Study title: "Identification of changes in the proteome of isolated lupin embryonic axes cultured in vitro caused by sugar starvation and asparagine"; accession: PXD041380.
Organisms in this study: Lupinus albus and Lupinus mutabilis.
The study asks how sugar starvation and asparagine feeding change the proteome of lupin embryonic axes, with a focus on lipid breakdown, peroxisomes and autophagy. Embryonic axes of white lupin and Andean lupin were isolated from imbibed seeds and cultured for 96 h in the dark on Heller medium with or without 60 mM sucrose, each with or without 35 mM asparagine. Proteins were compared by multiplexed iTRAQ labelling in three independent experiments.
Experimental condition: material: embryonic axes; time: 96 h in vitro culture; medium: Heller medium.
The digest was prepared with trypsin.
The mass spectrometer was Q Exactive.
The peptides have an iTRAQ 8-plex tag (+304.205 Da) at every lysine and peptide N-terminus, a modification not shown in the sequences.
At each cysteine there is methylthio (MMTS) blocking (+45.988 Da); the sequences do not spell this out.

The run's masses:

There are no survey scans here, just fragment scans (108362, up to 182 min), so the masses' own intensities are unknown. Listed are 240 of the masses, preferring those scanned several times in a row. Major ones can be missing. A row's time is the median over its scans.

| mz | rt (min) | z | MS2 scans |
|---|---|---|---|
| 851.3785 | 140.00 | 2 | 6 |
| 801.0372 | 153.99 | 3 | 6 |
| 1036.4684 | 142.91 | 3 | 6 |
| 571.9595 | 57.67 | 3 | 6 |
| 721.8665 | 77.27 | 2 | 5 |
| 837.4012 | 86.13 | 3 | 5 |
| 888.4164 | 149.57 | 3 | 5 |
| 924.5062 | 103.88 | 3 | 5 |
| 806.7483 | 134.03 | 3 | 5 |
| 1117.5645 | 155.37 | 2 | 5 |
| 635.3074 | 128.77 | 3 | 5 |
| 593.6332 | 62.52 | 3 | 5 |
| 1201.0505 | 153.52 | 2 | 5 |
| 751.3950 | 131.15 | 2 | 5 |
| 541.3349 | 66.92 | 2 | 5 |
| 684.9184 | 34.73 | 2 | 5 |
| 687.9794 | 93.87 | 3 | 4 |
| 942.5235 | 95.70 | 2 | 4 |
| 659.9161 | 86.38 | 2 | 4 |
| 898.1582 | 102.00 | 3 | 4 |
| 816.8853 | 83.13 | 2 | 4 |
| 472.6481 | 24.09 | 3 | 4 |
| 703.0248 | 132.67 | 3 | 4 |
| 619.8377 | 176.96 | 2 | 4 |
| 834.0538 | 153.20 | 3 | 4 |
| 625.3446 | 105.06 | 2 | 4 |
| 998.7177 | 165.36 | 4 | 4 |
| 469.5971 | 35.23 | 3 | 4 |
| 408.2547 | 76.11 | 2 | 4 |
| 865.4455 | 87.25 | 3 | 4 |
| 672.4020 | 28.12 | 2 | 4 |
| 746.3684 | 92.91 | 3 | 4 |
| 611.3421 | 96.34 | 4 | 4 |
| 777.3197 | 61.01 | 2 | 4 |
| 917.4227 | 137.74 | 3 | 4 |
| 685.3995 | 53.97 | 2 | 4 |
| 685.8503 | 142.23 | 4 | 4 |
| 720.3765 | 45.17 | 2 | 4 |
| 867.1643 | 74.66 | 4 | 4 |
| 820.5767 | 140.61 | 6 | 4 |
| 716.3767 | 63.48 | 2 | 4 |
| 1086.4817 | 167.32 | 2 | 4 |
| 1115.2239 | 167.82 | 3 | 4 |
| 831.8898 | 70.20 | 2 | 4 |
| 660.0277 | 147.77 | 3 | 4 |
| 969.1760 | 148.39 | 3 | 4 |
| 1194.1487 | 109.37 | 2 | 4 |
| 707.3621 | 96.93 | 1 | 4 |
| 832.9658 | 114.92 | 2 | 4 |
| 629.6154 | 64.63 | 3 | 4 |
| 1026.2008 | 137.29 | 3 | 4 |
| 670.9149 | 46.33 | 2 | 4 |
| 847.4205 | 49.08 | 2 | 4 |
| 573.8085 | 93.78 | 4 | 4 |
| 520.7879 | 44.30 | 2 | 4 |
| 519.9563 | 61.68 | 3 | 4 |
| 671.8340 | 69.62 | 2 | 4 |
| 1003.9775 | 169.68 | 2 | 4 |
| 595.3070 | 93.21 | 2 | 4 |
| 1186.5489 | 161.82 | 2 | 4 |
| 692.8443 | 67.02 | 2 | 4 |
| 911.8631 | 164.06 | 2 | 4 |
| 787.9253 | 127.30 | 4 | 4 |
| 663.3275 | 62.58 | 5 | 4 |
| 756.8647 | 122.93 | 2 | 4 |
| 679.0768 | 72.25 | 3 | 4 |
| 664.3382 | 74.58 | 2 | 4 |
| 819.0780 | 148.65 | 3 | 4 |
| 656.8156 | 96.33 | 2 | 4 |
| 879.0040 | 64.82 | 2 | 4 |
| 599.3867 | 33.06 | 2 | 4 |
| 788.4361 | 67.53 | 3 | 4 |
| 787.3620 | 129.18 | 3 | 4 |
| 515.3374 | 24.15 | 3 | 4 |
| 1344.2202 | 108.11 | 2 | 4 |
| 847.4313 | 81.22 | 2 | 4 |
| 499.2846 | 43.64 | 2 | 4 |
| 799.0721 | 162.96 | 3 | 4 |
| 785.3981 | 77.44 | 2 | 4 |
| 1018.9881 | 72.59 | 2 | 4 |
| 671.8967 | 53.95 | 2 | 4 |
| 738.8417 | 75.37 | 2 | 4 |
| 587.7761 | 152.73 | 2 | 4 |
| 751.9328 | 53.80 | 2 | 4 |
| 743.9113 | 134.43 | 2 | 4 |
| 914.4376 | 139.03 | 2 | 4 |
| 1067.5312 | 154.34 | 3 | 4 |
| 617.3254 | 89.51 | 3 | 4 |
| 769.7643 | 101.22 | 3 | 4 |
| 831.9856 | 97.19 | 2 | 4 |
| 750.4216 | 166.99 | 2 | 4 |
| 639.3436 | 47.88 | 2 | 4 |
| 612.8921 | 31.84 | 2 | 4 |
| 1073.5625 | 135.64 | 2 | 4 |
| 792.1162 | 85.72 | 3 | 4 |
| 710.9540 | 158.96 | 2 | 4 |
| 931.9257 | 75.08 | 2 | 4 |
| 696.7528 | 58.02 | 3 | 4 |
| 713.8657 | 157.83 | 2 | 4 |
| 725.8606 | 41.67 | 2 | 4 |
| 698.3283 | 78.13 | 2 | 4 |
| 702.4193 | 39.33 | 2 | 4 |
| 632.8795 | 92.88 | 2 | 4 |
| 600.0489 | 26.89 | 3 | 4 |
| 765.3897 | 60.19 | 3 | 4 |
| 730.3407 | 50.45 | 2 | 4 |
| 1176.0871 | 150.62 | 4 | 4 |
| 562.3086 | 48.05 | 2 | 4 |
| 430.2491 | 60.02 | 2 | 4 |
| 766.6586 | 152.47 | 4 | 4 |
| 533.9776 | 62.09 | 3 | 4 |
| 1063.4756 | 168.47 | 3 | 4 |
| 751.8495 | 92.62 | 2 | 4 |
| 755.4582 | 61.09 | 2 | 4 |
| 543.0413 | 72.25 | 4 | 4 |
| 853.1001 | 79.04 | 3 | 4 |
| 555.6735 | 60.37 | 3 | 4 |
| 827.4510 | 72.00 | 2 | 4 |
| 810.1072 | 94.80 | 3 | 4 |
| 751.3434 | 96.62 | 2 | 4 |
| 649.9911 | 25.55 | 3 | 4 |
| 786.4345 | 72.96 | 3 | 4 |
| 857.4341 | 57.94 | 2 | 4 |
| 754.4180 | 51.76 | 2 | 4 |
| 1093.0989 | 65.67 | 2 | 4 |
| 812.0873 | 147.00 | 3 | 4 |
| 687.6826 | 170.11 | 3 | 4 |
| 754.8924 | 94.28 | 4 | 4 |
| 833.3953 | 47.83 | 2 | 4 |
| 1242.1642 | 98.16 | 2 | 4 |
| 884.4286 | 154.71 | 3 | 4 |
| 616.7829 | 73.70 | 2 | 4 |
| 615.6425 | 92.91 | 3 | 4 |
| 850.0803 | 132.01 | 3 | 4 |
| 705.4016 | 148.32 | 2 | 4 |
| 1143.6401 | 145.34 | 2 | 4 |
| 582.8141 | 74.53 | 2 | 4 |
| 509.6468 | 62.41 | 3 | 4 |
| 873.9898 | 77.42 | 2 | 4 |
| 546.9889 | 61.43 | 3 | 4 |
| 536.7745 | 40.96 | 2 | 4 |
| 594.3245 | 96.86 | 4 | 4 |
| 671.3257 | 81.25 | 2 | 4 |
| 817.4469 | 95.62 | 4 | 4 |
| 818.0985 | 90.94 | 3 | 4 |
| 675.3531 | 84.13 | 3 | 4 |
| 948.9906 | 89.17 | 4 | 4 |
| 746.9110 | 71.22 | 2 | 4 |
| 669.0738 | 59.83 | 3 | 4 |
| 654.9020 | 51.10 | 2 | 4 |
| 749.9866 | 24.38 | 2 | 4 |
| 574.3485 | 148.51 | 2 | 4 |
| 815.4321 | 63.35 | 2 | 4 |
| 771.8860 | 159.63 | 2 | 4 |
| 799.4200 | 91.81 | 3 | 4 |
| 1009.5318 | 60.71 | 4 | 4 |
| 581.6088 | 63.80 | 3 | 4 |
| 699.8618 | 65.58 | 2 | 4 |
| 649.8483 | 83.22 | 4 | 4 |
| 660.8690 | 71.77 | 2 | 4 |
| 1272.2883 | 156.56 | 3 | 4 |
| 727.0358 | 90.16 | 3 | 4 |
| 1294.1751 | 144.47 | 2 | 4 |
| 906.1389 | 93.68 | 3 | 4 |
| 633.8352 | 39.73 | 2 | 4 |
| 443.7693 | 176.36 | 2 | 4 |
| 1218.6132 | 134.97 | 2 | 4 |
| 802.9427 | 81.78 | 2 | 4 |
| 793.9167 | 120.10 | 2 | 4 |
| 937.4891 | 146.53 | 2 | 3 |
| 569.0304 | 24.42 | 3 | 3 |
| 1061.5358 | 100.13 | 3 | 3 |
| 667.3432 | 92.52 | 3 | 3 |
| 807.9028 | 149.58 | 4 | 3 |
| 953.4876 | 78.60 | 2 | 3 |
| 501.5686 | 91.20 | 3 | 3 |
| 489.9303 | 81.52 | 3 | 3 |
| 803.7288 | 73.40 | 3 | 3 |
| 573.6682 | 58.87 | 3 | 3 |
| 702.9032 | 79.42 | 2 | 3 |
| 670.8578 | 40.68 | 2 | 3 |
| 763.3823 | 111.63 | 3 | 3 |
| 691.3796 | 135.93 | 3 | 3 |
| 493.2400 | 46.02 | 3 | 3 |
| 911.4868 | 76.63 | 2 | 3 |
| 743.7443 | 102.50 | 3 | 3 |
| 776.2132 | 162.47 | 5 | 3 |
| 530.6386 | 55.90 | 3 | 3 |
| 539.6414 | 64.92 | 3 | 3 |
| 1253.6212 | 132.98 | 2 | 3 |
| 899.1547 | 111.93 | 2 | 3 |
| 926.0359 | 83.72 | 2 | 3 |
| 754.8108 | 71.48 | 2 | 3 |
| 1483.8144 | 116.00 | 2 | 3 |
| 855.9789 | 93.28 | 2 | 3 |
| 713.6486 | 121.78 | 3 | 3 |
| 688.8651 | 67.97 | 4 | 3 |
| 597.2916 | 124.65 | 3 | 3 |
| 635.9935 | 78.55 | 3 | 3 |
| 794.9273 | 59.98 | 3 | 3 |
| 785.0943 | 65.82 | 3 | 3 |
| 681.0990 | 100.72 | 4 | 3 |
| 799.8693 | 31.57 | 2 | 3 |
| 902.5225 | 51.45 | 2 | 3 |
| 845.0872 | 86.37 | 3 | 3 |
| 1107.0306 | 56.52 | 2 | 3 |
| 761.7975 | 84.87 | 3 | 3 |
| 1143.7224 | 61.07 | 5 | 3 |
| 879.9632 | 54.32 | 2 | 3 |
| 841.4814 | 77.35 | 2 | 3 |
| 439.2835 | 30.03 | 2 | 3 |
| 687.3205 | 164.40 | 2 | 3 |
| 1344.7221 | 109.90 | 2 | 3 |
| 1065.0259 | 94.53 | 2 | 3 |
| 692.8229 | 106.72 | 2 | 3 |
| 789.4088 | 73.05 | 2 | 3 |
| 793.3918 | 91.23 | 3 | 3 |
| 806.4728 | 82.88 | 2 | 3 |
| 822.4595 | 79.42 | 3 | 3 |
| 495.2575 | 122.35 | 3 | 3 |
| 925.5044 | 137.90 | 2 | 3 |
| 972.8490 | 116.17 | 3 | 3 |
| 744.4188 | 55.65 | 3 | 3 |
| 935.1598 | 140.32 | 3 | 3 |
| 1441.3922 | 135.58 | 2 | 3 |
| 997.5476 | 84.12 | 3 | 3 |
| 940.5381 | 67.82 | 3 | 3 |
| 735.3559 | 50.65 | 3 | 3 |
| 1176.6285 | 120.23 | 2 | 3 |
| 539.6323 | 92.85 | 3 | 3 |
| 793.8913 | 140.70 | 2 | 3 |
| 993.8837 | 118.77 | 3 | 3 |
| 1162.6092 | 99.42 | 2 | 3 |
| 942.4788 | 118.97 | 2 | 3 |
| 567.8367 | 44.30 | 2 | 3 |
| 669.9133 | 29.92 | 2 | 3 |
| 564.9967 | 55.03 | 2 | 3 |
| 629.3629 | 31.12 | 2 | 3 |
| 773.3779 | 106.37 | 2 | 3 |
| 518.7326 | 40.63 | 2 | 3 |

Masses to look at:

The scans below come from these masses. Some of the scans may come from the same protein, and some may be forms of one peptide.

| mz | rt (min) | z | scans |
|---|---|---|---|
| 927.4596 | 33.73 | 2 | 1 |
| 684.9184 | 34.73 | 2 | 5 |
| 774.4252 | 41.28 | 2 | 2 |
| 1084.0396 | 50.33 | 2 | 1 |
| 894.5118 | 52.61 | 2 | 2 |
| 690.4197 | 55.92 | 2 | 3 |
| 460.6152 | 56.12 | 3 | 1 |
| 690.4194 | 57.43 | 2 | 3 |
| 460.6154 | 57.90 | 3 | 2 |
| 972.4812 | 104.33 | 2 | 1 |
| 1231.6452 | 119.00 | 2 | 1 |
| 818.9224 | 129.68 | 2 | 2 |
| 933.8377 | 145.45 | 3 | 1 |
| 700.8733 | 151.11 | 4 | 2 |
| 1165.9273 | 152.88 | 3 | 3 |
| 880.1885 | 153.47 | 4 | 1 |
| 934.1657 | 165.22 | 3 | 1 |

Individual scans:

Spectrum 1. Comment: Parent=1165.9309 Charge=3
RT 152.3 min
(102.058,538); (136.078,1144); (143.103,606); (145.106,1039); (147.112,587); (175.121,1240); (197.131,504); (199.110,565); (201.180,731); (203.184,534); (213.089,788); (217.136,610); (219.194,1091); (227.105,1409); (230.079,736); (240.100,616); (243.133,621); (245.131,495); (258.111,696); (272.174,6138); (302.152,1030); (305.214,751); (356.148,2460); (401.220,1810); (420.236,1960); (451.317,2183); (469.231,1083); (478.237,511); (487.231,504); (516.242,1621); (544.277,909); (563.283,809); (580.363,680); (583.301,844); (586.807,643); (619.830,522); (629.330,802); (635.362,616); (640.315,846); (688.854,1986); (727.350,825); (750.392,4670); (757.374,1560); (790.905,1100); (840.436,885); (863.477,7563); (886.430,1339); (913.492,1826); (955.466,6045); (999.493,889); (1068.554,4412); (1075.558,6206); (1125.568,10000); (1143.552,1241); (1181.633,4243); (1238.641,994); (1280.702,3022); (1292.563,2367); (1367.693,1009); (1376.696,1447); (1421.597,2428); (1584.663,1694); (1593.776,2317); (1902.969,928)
Interpretation: GTATDIPDPFGIEIGNPEEIPDGFEEK
Confidence: highly likely, 90%
From: Stress up-regulated Nod 19 protein (LLUT_LOCUS25548, A0AAV1XT40, Lupinus luteus)
What each peak is: 451.317 y1, 580.363 y2, 913.492 y5, 1125.568 y7, 563.283 y7²⁺, 1238.641 y8, 619.830 y8²⁺, 1367.693 y9, 1593.776 y11, 635.362 b4, 750.392 b5, 863.477 b6, 1075.558 b8, 1376.696 b11, 1902.969 b16, 302.152 internal PFG, 469.231 internal PEEI, 544.277 internal PFGIE, 305.214 tag ion

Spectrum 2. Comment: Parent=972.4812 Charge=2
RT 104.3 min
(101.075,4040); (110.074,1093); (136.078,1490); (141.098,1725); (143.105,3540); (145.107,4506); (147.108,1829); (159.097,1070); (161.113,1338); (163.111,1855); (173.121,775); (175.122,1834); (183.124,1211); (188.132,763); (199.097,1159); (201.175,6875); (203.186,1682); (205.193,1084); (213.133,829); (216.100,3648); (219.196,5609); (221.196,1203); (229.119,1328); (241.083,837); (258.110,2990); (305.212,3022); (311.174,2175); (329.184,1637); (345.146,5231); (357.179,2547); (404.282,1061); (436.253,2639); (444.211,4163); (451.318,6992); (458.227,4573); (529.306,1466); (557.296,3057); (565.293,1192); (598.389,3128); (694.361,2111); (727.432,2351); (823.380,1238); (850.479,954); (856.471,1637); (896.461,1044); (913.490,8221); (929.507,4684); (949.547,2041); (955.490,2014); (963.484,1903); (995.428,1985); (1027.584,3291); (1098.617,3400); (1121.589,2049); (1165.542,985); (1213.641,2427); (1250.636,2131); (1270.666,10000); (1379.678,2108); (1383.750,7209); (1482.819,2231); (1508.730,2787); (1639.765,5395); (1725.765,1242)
Interpretation: MEEEGDVATAFTLAR
Confidence: highly likely, 90%
From: ribose-phosphate diphosphokinase (Lalb_Chr17g0348261, A0A6A4P486, Lupinus albus)
What each peak is: 175.122 y1, 850.479 y8, 949.547 y9, 1121.589 y11, 1250.636 y12, 1379.678 y13, 1508.730 y14, 436.253 b1, 565.293 b2, 823.380 b4, 995.428 b6, 1165.542 b8, 963.484 precursor-H2O²⁺, 305.212 tag ion

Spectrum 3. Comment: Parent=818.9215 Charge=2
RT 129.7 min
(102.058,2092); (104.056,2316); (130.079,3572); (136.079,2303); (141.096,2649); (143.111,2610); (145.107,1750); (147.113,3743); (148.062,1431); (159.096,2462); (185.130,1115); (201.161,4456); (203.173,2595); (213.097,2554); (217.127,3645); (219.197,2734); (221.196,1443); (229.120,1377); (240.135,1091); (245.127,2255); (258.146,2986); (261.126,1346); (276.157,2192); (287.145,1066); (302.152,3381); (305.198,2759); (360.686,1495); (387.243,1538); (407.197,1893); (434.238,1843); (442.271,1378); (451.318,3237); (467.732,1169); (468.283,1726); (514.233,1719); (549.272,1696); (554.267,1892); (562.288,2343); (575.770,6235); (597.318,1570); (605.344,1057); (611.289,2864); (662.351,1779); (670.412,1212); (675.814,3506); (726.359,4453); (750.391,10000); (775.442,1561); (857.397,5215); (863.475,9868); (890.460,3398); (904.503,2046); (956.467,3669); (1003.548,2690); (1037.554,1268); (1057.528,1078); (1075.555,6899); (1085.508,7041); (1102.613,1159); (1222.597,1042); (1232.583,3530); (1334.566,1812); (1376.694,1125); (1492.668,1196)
Relative to scan 1, the neutral mass is about 1858.94 Da lighter. The peaks in common include scan 1's b5, b6, b8 and b11.
Interpretation: GTATDIPDPFGIE
Confidence: more likely than not, 65%
Next best: another sequence or form (less likely, 35%)
From: Stress up-regulated Nod 19 protein (LLUT_LOCUS25548, A0AAV1XT40, Lupinus luteus), if the peptide is right
What each peak is: 148.062 y1, 562.288 y5, 750.391 b5, 863.475 b6, 1075.555 b8, 1376.694 b11, 1085.508 y10-H2O

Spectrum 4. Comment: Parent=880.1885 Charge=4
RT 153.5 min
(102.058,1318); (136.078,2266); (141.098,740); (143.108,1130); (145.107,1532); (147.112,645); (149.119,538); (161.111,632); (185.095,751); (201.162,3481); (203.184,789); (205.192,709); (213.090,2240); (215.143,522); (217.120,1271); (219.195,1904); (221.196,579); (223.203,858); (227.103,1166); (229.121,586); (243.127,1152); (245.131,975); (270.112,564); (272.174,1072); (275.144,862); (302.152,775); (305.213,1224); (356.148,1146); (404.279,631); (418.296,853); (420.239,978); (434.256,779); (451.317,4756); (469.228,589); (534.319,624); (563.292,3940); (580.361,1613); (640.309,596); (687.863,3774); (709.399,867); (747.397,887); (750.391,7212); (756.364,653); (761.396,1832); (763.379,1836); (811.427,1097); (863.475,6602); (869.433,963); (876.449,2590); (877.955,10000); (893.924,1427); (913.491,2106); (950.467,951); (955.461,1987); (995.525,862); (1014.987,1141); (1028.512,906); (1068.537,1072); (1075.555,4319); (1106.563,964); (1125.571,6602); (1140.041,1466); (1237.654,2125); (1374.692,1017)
Compared with scan 1, the neutral mass is about 21.95 Da heavier. Shared peaks include scan 1's b5, b6, b8, y1, y2, y5, y7 and y7²⁺.
Interpretation: GTATDIPDPFGIEIGNPEEIPDGFEEK plus a sodium ion in place of a proton (+21.982 Da), site not determined
Confidence: highly likely, 90%
From: Stress up-regulated Nod 19 protein (LLUT_LOCUS25548, A0AAV1XT40, Lupinus luteus)
What each peak is: 451.317 y1, 580.361 y2, 709.399 y3, 913.491 y5, 1028.512 y6, 1125.571 y7, 563.292 y7²⁺, 893.924 y13²⁺, 950.467 y14²⁺, 1014.987 y15²⁺, 534.319 b3, 750.391 b5, 863.475 b6, 1075.555 b8, 302.152 internal PFG, 305.213 tag ion

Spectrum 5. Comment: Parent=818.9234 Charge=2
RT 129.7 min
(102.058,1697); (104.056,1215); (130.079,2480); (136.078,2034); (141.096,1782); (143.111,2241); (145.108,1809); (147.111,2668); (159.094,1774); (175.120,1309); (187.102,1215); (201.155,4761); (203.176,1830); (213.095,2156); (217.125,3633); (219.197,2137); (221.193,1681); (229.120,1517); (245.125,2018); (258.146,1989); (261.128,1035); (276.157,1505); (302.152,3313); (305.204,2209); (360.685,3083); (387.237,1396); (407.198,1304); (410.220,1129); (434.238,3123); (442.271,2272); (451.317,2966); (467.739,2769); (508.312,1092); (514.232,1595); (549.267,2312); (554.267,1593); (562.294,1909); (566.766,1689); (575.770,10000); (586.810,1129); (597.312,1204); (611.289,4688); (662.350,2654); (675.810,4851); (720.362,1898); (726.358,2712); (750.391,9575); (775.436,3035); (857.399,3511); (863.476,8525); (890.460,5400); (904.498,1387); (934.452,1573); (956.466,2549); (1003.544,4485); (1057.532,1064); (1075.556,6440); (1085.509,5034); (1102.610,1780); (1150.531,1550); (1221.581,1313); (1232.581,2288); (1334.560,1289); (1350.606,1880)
Compared with scan 1, this peptide measures about 1858.94 Da lighter. The peaks in common include that scan's b5, b6 and b8.
Interpretation: GTATDIPDPFGIE
Confidence: about even, 55%
Next best: another sequence or form (about even, 45%)
From: Stress up-regulated Nod 19 protein (LLUT_LOCUS25548, A0AAV1XT40, Lupinus luteus), if the peptide is right
What each peak is: 562.294 y5, 750.391 b5, 863.476 b6, 1075.556 b8, 1085.509 y10-H2O, 1057.532 b8-H2O

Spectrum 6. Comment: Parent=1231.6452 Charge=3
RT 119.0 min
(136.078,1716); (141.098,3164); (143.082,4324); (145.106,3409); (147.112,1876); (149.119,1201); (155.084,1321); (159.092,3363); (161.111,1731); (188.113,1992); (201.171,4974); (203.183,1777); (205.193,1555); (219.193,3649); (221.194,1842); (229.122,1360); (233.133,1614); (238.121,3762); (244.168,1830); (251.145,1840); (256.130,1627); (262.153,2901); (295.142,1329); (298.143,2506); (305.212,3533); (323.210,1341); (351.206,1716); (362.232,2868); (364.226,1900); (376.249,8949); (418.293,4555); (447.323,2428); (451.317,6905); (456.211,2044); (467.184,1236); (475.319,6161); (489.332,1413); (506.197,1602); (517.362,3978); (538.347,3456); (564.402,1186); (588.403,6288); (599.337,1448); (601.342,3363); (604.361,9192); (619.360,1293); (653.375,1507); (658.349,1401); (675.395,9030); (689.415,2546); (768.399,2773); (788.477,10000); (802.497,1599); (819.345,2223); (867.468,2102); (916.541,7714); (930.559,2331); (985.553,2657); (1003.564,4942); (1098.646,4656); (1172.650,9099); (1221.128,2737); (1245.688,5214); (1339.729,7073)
Interpretation: no confident match

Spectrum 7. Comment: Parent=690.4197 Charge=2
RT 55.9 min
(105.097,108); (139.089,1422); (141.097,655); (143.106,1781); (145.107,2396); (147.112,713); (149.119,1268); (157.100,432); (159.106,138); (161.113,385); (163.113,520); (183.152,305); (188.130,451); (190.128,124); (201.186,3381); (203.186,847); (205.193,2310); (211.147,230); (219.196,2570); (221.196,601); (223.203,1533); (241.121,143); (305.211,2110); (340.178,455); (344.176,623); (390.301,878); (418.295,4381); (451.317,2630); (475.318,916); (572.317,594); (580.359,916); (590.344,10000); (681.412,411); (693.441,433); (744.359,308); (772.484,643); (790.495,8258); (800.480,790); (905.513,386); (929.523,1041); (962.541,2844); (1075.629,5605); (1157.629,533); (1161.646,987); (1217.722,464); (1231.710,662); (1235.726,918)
Interpretation: IGDPLEK
Confidence: almost certain, 99%
From: Aldehyde dehydrogenase family 7 member A1 (Lalb_Chr11g0074241, A0A6A4PT91, Lupinus albus)
What each peak is: 451.317 y1, 580.359 y2, 693.441 y3, 790.495 y4, 962.541 y6, 418.295 b1, 475.318 b2, 590.344 b3, 800.480 b5, 929.523 b6, 772.484 y4-H2O, 390.301 a1, 681.412 precursor-H2O²⁺, 305.211 tag ion

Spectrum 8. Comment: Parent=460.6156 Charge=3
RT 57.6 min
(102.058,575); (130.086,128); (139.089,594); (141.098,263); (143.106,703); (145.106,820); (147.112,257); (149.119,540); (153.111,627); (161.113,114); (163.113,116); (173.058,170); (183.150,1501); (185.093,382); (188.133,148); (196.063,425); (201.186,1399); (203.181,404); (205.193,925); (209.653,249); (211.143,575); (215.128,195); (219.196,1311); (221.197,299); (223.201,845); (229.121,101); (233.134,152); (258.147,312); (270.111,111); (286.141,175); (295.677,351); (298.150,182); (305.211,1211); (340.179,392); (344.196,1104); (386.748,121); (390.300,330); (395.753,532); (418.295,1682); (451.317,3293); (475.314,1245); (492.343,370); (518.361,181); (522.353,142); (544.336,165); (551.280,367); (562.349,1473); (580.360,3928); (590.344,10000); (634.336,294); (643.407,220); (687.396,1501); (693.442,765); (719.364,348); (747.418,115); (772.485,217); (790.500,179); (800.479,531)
The same neutral mass as scan 7, in a different charge state, but 2 min later. Shared peaks include scan 7's b1, b2, b3, b5, y1, y2, y3 and y4.
Interpretation: IGDPLEK
Confidence: almost certain, 99%
From: Aldehyde dehydrogenase family 7 member A1 (Lalb_Chr11g0074241, A0A6A4PT91, Lupinus albus)
What each peak is: 451.317 y1, 580.360 y2, 693.442 y3, 790.500 y4, 395.753 y4²⁺, 418.295 b1, 475.314 b2, 590.344 b3, 687.396 b4, 800.479 b5, 772.485 y4-H2O, 386.748 y4-H2O²⁺, 390.300 a1, 562.349 a3, 183.150 internal PL-CO, 211.143 internal PL, 305.211 tag ion

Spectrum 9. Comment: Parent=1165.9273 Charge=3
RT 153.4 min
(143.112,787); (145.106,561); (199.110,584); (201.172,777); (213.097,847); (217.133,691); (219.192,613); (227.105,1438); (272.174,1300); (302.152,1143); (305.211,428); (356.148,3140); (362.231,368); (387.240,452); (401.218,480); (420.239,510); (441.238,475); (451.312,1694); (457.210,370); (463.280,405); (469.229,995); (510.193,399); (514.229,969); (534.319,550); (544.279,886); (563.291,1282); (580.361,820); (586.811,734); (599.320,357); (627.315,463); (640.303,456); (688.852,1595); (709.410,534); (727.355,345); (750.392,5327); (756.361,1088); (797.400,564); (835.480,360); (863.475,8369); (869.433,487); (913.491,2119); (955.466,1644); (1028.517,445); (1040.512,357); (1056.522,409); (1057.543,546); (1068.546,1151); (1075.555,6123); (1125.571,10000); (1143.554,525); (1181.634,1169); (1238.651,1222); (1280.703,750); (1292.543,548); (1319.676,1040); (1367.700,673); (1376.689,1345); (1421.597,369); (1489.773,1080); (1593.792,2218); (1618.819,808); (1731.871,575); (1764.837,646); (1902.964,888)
The same precursor as scan 1. Shared peaks include scan 1's y1, y2, y5, y7, y7²⁺, y8, y9 and y11.
Interpretation: GTATDIPDPFGIEIGNPEEIPDGFEEK
Confidence: almost certain, 99%
From: Stress up-regulated Nod 19 protein (LLUT_LOCUS25548, A0AAV1XT40, Lupinus luteus)
What each peak is: 451.312 y1, 580.361 y2, 709.410 y3, 913.491 y5, 1028.517 y6, 1125.571 y7, 563.291 y7²⁺, 1238.651 y8, 1367.700 y9, 1593.792 y11, 797.400 y11²⁺, 1764.837 y13, 362.231 b1, 463.280 b2, 534.319 b3, 750.392 b5, 863.475 b6, 1075.555 b8, 1319.676 b10, 1376.689 b11, 1489.773 b12, 1618.819 b13, 1902.964 b16, 1057.543 b8-H2O, 835.480 a6, 302.152 internal PFG, 457.210 internal PDPF, 469.229 internal PEEI, 514.229 internal PDPFG, 544.279 internal PFGIE, 627.315 internal PDPFGI, 305.211 tag ion

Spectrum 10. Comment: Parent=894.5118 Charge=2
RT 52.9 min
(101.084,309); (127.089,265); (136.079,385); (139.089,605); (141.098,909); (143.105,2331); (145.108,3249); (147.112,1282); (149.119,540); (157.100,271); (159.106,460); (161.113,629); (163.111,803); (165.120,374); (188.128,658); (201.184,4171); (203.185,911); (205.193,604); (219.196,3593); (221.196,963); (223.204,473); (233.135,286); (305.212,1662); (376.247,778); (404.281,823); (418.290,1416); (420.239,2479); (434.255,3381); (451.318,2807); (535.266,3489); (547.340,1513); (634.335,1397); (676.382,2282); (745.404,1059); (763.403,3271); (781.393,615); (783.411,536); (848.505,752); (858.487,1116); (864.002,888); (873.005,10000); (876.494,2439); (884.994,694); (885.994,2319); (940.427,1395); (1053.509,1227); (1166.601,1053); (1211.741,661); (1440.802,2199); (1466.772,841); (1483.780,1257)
Interpretation: unknown

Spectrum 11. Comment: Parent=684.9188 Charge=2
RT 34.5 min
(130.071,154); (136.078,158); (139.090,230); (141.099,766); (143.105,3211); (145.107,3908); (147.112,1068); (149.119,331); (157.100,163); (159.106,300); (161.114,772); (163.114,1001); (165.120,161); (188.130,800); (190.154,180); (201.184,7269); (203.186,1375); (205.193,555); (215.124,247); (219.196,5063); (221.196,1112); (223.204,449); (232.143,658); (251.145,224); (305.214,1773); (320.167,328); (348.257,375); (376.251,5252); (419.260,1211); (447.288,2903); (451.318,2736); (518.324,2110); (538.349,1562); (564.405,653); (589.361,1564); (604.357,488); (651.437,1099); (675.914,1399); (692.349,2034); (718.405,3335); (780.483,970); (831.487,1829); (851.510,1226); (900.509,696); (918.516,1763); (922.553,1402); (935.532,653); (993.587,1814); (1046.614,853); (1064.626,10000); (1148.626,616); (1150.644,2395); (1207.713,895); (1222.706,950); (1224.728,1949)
Interpretation: AAAAEISK
Confidence: almost certain, 99%
From: Putative DREPP family protein (Lalb_Chr15g0083621, A0A6A5PB14, Lupinus albus)
What each peak is: 451.318 y1, 538.349 y2, 651.437 y3, 780.483 y4, 851.510 y5, 922.553 y6, 993.587 y7, 376.251 b1, 447.288 b2, 518.324 b3, 589.361 b4, 718.405 b5, 831.487 b6, 918.516 b7, 900.509 b7-H2O, 348.257 a1, 675.914 precursor-H2O²⁺, 305.214 tag ion

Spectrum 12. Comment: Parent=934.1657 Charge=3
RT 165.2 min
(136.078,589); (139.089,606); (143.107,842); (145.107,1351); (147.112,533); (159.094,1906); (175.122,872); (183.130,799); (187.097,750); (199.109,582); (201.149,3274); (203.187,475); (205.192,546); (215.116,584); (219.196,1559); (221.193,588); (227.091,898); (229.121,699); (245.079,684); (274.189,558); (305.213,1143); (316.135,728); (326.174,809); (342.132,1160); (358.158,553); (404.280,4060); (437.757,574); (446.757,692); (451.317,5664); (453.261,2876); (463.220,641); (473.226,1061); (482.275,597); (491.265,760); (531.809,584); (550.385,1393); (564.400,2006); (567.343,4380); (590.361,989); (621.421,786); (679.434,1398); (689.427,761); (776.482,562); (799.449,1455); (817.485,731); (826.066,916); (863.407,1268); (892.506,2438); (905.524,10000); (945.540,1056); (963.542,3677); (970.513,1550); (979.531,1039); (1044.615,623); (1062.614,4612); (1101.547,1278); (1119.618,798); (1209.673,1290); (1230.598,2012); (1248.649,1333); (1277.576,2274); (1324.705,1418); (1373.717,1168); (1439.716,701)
Interpretation: VYPLDAVFDNLEDVPEDIK selected as M+1
Confidence: about even, 50%
Next best: VYPLDAVFDN(deam)LEDVPEDIK (about even, 45%)
Deamidation and a 13C precursor both add about 1 Da.
From: Enoyl-[acyl-carrier-protein] reductase [NADH], chloroplastic (LLUT_LOCUS35278, A0AAV1YK94, Lupinus luteus)
What each peak is for the first candidate: 451.317 y1, 564.400 y2, 679.434 y3, 905.524 y5, 453.261 y5²⁺, 1119.618 y7, 1248.649 y8, 404.280 b1, 567.343 b2, 892.506 b5, 963.542 b6, 1062.614 b7, 1209.673 b8, 1324.705 b9, 274.189 y2-NH3²⁺, 945.540 b6-H2O, 342.132 internal PED, 358.158 internal LED, 305.213 tag ion

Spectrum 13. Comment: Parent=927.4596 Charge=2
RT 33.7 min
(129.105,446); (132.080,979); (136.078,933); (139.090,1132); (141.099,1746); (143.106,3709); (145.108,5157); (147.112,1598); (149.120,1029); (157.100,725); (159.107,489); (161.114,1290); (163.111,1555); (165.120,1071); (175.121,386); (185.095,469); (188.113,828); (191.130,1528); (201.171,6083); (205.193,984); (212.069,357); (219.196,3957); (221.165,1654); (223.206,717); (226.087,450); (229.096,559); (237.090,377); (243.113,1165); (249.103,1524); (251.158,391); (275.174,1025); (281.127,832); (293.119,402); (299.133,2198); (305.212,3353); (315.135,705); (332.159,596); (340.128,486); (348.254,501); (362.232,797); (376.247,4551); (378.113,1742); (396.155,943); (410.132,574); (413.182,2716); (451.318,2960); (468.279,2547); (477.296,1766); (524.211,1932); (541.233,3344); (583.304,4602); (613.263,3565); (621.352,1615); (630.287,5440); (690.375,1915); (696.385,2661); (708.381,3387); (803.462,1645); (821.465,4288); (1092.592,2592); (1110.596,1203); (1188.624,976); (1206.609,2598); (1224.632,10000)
Interpretation: ATGSSITSTNPSNNQA
Confidence: almost certain, 99%
From: Aldehyde dehydrogenase family 7 member A1 (Lalb_Chr11g0074241, A0A6A4PT91, Lupinus albus)
What each peak is: 332.159 y3, 630.287 y6, 376.247 b1, 477.296 b2, 621.352 b4, 708.381 b5, 821.465 b6, 1110.596 b9, 1224.632 b10, 315.135 y3-NH3, 613.263 y6-NH3, 690.375 b5-H2O, 803.462 b6-H2O, 1092.592 b9-H2O, 1206.609 b10-H2O, 348.254 a1, 299.133 internal NPS, 541.233 internal PSNNQ, 305.212 tag ion

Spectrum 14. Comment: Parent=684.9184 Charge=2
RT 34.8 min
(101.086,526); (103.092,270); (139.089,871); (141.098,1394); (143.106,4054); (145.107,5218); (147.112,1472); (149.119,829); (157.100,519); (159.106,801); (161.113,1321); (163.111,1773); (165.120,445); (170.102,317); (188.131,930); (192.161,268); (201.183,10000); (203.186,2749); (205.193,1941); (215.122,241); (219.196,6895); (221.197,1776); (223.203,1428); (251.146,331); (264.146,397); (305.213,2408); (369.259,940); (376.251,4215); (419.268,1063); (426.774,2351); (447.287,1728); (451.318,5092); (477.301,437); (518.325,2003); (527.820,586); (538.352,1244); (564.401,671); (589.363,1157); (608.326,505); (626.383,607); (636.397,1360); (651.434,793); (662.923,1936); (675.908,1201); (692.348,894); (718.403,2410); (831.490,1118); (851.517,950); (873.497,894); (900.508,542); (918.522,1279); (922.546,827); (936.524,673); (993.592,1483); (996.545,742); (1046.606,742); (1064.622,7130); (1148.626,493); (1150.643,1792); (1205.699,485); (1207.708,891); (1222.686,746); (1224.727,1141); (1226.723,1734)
Same precursor as scan 11 and at about the same time. Shared peaks include scan 11's b6, b7, y1, y2, y3, y5, y6 and y7.
Interpretation: AAAAEISK
Confidence: almost certain, 99%
From: Putative DREPP family protein (Lalb_Chr15g0083621, A0A6A5PB14, Lupinus albus)
What each peak is: 451.318 y1, 538.352 y2, 651.434 y3, 851.517 y5, 922.546 y6, 993.592 y7, 376.251 b1, 447.287 b2, 518.325 b3, 589.363 b4, 718.403 b5, 831.490 b6, 918.522 b7, 900.508 b7-H2O, 305.213 tag ion

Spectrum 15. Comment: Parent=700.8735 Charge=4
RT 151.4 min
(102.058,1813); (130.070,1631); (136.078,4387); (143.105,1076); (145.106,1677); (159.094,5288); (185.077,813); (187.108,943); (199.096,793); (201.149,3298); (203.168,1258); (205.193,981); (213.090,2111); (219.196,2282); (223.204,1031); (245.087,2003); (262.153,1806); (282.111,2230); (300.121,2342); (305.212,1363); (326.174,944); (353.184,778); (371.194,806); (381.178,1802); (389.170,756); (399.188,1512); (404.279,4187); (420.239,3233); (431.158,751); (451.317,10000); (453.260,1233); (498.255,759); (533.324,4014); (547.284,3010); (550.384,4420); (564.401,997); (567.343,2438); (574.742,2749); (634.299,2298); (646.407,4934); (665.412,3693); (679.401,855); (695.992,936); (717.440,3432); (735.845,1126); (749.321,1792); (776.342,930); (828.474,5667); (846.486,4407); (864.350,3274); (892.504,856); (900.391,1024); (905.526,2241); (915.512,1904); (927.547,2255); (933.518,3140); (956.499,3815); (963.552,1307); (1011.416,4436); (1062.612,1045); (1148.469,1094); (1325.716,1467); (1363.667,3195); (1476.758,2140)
Interpretation: VYPLDAVFDN(deam)LEDVPEDIK
Confidence: more likely than not, 75%
Next best: VYPLDAVFDNLEDVPEDIK selected as M+1 (less likely, 10%)
Deamidation and a 13C precursor both add about 1 Da.
From: Enoyl-[acyl-carrier-protein] reductase [NADH], chloroplastic (LLUT_LOCUS35278, A0AAV1YK94, Lupinus luteus)
What each peak is for the first candidate: 451.317 y1, 564.401 y2, 905.526 y5, 453.260 y5²⁺, 1476.758 y10, 404.279 b1, 567.343 b2, 892.504 b5, 963.552 b6, 1062.612 b7, 136.078 imm Y, 305.212 tag ion

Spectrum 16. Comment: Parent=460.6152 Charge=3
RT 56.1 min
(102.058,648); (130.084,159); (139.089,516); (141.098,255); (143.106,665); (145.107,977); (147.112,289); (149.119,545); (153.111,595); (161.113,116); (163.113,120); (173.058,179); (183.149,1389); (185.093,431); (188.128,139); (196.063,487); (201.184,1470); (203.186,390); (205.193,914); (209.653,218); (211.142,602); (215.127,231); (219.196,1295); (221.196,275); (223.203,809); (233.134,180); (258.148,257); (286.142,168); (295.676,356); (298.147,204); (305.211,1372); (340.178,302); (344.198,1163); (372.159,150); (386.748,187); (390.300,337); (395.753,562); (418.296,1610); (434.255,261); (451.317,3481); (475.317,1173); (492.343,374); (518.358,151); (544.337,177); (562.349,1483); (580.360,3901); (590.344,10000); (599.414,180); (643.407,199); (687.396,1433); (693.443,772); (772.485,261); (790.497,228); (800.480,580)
Same neutral mass as scan 7, in a different charge state and at about the same time. Shared peaks include scan 7's b1, b2, b3, b5, y1, y2, y3 and y4.
Interpretation: IGDPLEK
Confidence: almost certain, 99%
From: Aldehyde dehydrogenase family 7 member A1 (Lalb_Chr11g0074241, A0A6A4PT91, Lupinus albus)
What each peak is: 451.317 y1, 580.360 y2, 693.443 y3, 790.497 y4, 395.753 y4²⁺, 418.296 b1, 475.317 b2, 590.344 b3, 687.396 b4, 800.480 b5, 772.485 y4-H2O, 386.748 y4-H2O²⁺, 390.300 a1, 562.349 a3, 183.149 internal PL-CO, 211.142 internal PL, 305.211 tag ion

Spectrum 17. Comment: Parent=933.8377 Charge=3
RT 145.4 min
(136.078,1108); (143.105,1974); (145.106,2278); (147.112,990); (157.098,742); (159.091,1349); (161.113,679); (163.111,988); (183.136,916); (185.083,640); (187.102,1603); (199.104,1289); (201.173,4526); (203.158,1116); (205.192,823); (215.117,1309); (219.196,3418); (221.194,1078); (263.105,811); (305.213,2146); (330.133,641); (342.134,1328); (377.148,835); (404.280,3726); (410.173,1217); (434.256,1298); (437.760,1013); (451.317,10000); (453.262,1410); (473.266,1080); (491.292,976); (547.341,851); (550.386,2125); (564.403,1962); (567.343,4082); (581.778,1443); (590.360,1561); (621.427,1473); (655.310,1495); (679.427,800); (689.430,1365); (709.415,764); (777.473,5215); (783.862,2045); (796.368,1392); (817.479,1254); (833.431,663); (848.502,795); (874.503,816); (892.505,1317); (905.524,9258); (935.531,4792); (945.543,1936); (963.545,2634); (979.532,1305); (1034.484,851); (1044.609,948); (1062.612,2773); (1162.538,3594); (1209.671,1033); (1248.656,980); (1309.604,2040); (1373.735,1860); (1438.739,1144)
Interpretation: VYPLDAVFDNLEDVPEDIK
Confidence: almost certain, 99%
From: Enoyl-[acyl-carrier-protein] reductase [NADH], chloroplastic (LLUT_LOCUS35278, A0AAV1YK94, Lupinus luteus)
What each peak is: 451.317 y1, 564.403 y2, 679.427 y3, 905.524 y5, 453.262 y5²⁺, 1248.656 y8, 404.280 b1, 567.343 b2, 777.473 b4, 892.505 b5, 963.545 b6, 1062.612 b7, 1209.671 b8, 1438.739 b10, 874.503 b5-H2O, 945.543 b6-H2O, 1044.609 b7-H2O, 136.078 imm Y, 305.213 tag ion

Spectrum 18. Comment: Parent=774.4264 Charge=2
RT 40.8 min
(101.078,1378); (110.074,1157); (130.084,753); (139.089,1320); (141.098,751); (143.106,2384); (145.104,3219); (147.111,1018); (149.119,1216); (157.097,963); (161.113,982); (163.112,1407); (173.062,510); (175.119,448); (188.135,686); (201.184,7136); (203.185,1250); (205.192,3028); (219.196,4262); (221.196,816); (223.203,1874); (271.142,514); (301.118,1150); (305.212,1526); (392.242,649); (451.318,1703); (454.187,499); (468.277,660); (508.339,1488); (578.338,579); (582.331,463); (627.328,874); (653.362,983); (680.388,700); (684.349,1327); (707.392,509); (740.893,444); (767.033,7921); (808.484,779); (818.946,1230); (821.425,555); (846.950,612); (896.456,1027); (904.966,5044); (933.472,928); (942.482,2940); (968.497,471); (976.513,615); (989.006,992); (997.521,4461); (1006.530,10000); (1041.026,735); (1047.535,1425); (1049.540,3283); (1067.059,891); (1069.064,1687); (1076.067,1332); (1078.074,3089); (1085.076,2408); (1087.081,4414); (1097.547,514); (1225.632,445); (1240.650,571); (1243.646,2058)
Interpretation: SSVENFEK
Confidence: more likely than not, 80%
Next best: another sequence or form (less likely, 20%)
From: Aldehyde dehydrogenase family 7 member A1 (Lalb_Chr11g0074241, A0A6A4PT91, Lupinus albus), if the peptide is right
What each peak is: 451.318 y1, 392.242 b1, 578.338 b3, 707.392 b4, 821.425 b5, 968.497 b6, 1097.547 b7, 305.212 tag ion

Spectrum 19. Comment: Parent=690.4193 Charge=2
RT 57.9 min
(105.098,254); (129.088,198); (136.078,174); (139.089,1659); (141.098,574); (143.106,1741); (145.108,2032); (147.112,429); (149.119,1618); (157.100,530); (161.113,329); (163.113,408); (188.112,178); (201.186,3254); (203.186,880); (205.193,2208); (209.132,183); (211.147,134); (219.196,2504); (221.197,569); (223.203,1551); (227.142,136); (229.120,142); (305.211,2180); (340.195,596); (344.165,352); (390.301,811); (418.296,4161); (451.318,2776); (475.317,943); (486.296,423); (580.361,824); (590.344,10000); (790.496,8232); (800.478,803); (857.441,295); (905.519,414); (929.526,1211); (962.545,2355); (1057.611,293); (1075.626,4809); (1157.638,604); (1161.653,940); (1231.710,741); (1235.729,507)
Same neutral mass as scan 16, in a different charge state, but 2 min later. Shared peaks include that scan's b1, b2, b3, b5, y1, y2 and y4.
Interpretation: IGDPLEK
Confidence: highly likely, 95%
From: Aldehyde dehydrogenase family 7 member A1 (Lalb_Chr11g0074241, A0A6A4PT91, Lupinus albus)
What each peak is: 451.318 y1, 580.361 y2, 790.496 y4, 905.519 y5, 962.545 y6, 418.296 b1, 475.317 b2, 590.344 b3, 800.478 b5, 929.526 b6, 390.301 a1, 305.211 tag ion

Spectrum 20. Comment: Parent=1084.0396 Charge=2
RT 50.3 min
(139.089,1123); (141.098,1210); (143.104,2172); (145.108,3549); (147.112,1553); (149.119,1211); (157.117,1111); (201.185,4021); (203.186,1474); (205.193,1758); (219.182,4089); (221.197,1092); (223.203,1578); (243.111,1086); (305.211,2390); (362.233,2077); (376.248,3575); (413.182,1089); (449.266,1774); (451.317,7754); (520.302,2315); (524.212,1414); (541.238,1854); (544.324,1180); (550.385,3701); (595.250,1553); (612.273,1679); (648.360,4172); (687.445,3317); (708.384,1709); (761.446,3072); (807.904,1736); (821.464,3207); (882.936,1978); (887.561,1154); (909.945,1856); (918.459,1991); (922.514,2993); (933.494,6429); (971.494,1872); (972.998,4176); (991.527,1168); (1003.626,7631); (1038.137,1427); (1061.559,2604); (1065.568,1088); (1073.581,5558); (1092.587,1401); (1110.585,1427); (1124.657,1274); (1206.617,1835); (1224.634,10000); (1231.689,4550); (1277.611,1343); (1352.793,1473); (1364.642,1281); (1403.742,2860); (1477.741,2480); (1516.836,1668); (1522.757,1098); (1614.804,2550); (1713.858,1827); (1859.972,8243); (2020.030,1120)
Compared with scan 13, the neutral mass is about 313.16 Da heavier. The peaks in common include scan 13's b1, b5, b6, b9 and b10.
Interpretation: ATGSSITSTNPSNNQAIAE
Confidence: highly likely, 90%
From: Aldehyde dehydrogenase family 7 member A1 (Lalb_Chr11g0074241, A0A6A4PT91, Lupinus albus)
What each peak is: 376.248 b1, 708.384 b5, 821.464 b6, 922.514 b7, 1110.585 b9, 1224.634 b10, 1522.757 b13, 2020.030 b18, 991.527 b8-H2O, 1092.587 b9-H2O, 1206.617 b10-H2O, 305.211 tag ion

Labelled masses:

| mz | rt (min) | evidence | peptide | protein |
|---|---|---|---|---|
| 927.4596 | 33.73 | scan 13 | ATGSSITSTNPSNNQA | Aldehyde dehydrogenase family 7 member A1 (A0A6A4PT91) |
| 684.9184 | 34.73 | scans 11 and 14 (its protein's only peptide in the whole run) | AAAAEISK | Putative DREPP family protein (A0A6A5PB14) (rests on one peptide) |
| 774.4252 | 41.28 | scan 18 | SSVENFEK (uncertain) | Aldehyde dehydrogenase family 7 member A1 (A0A6A4PT91), if the peptide is right |
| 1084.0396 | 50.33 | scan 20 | ATGSSITSTNPSNNQAIAE | Aldehyde dehydrogenase family 7 member A1 (A0A6A4PT91) |
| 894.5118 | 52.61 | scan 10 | unknown | - |
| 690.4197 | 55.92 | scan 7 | IGDPLEK | Aldehyde dehydrogenase family 7 member A1 (A0A6A4PT91) |
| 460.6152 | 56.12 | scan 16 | IGDPLEK | Aldehyde dehydrogenase family 7 member A1 (A0A6A4PT91) |
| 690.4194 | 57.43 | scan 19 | IGDPLEK | Aldehyde dehydrogenase family 7 member A1 (A0A6A4PT91) |
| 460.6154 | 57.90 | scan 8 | IGDPLEK | Aldehyde dehydrogenase family 7 member A1 (A0A6A4PT91) |
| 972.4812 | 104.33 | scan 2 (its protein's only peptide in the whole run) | MEEEGDVATAFTLAR | ribose-phosphate diphosphokinase (A0A6A4P486) (rests on one peptide) |
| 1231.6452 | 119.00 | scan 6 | unknown | - |
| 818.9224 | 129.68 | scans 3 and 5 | GTATDIPDPFGIE (uncertain) | Stress up-regulated Nod 19 protein (A0AAV1XT40), if the peptide is right |
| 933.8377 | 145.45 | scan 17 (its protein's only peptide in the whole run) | VYPLDAVFDNLEDVPEDIK | Enoyl-[acyl-carrier-protein] reductase [NADH], chloroplastic (A0AAV1YK94) (rests on one peptide) |
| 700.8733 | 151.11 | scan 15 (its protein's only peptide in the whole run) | VYPLDAVFDN(deam)LEDVPEDIK (uncertain) | Enoyl-[acyl-carrier-protein] reductase [NADH], chloroplastic (A0AAV1YK94) (rests on one peptide) |
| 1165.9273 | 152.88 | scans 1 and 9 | GTATDIPDPFGIEIGNPEEIPDGFEEK | Stress up-regulated Nod 19 protein (A0AAV1XT40) |
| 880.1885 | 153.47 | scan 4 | GTATDIPDPFGIEIGNPEEIPDGFEEK, carrying a sodium ion in place of a proton (+21.982 Da) at an undetermined site | Stress up-regulated Nod 19 protein (A0AAV1XT40) |
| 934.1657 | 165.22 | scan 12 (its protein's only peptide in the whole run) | VYPLDAVFDNLEDVPEDIK selected as M+1 (uncertain) | Enoyl-[acyl-carrier-protein] reductase [NADH], chloroplastic (A0AAV1YK94) (rests on one peptide) |

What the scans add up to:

- Scans 7, 8, 13, 16, 19 and 20: 3 peptides of Aldehyde dehydrogenase family 7 member A1 (Lalb_Chr11g0074241, A0A6A4PT91, Lupinus albus). These scans cover residues 32-50 and 330-336 of its 509 residues. Scan 18 may belong here too.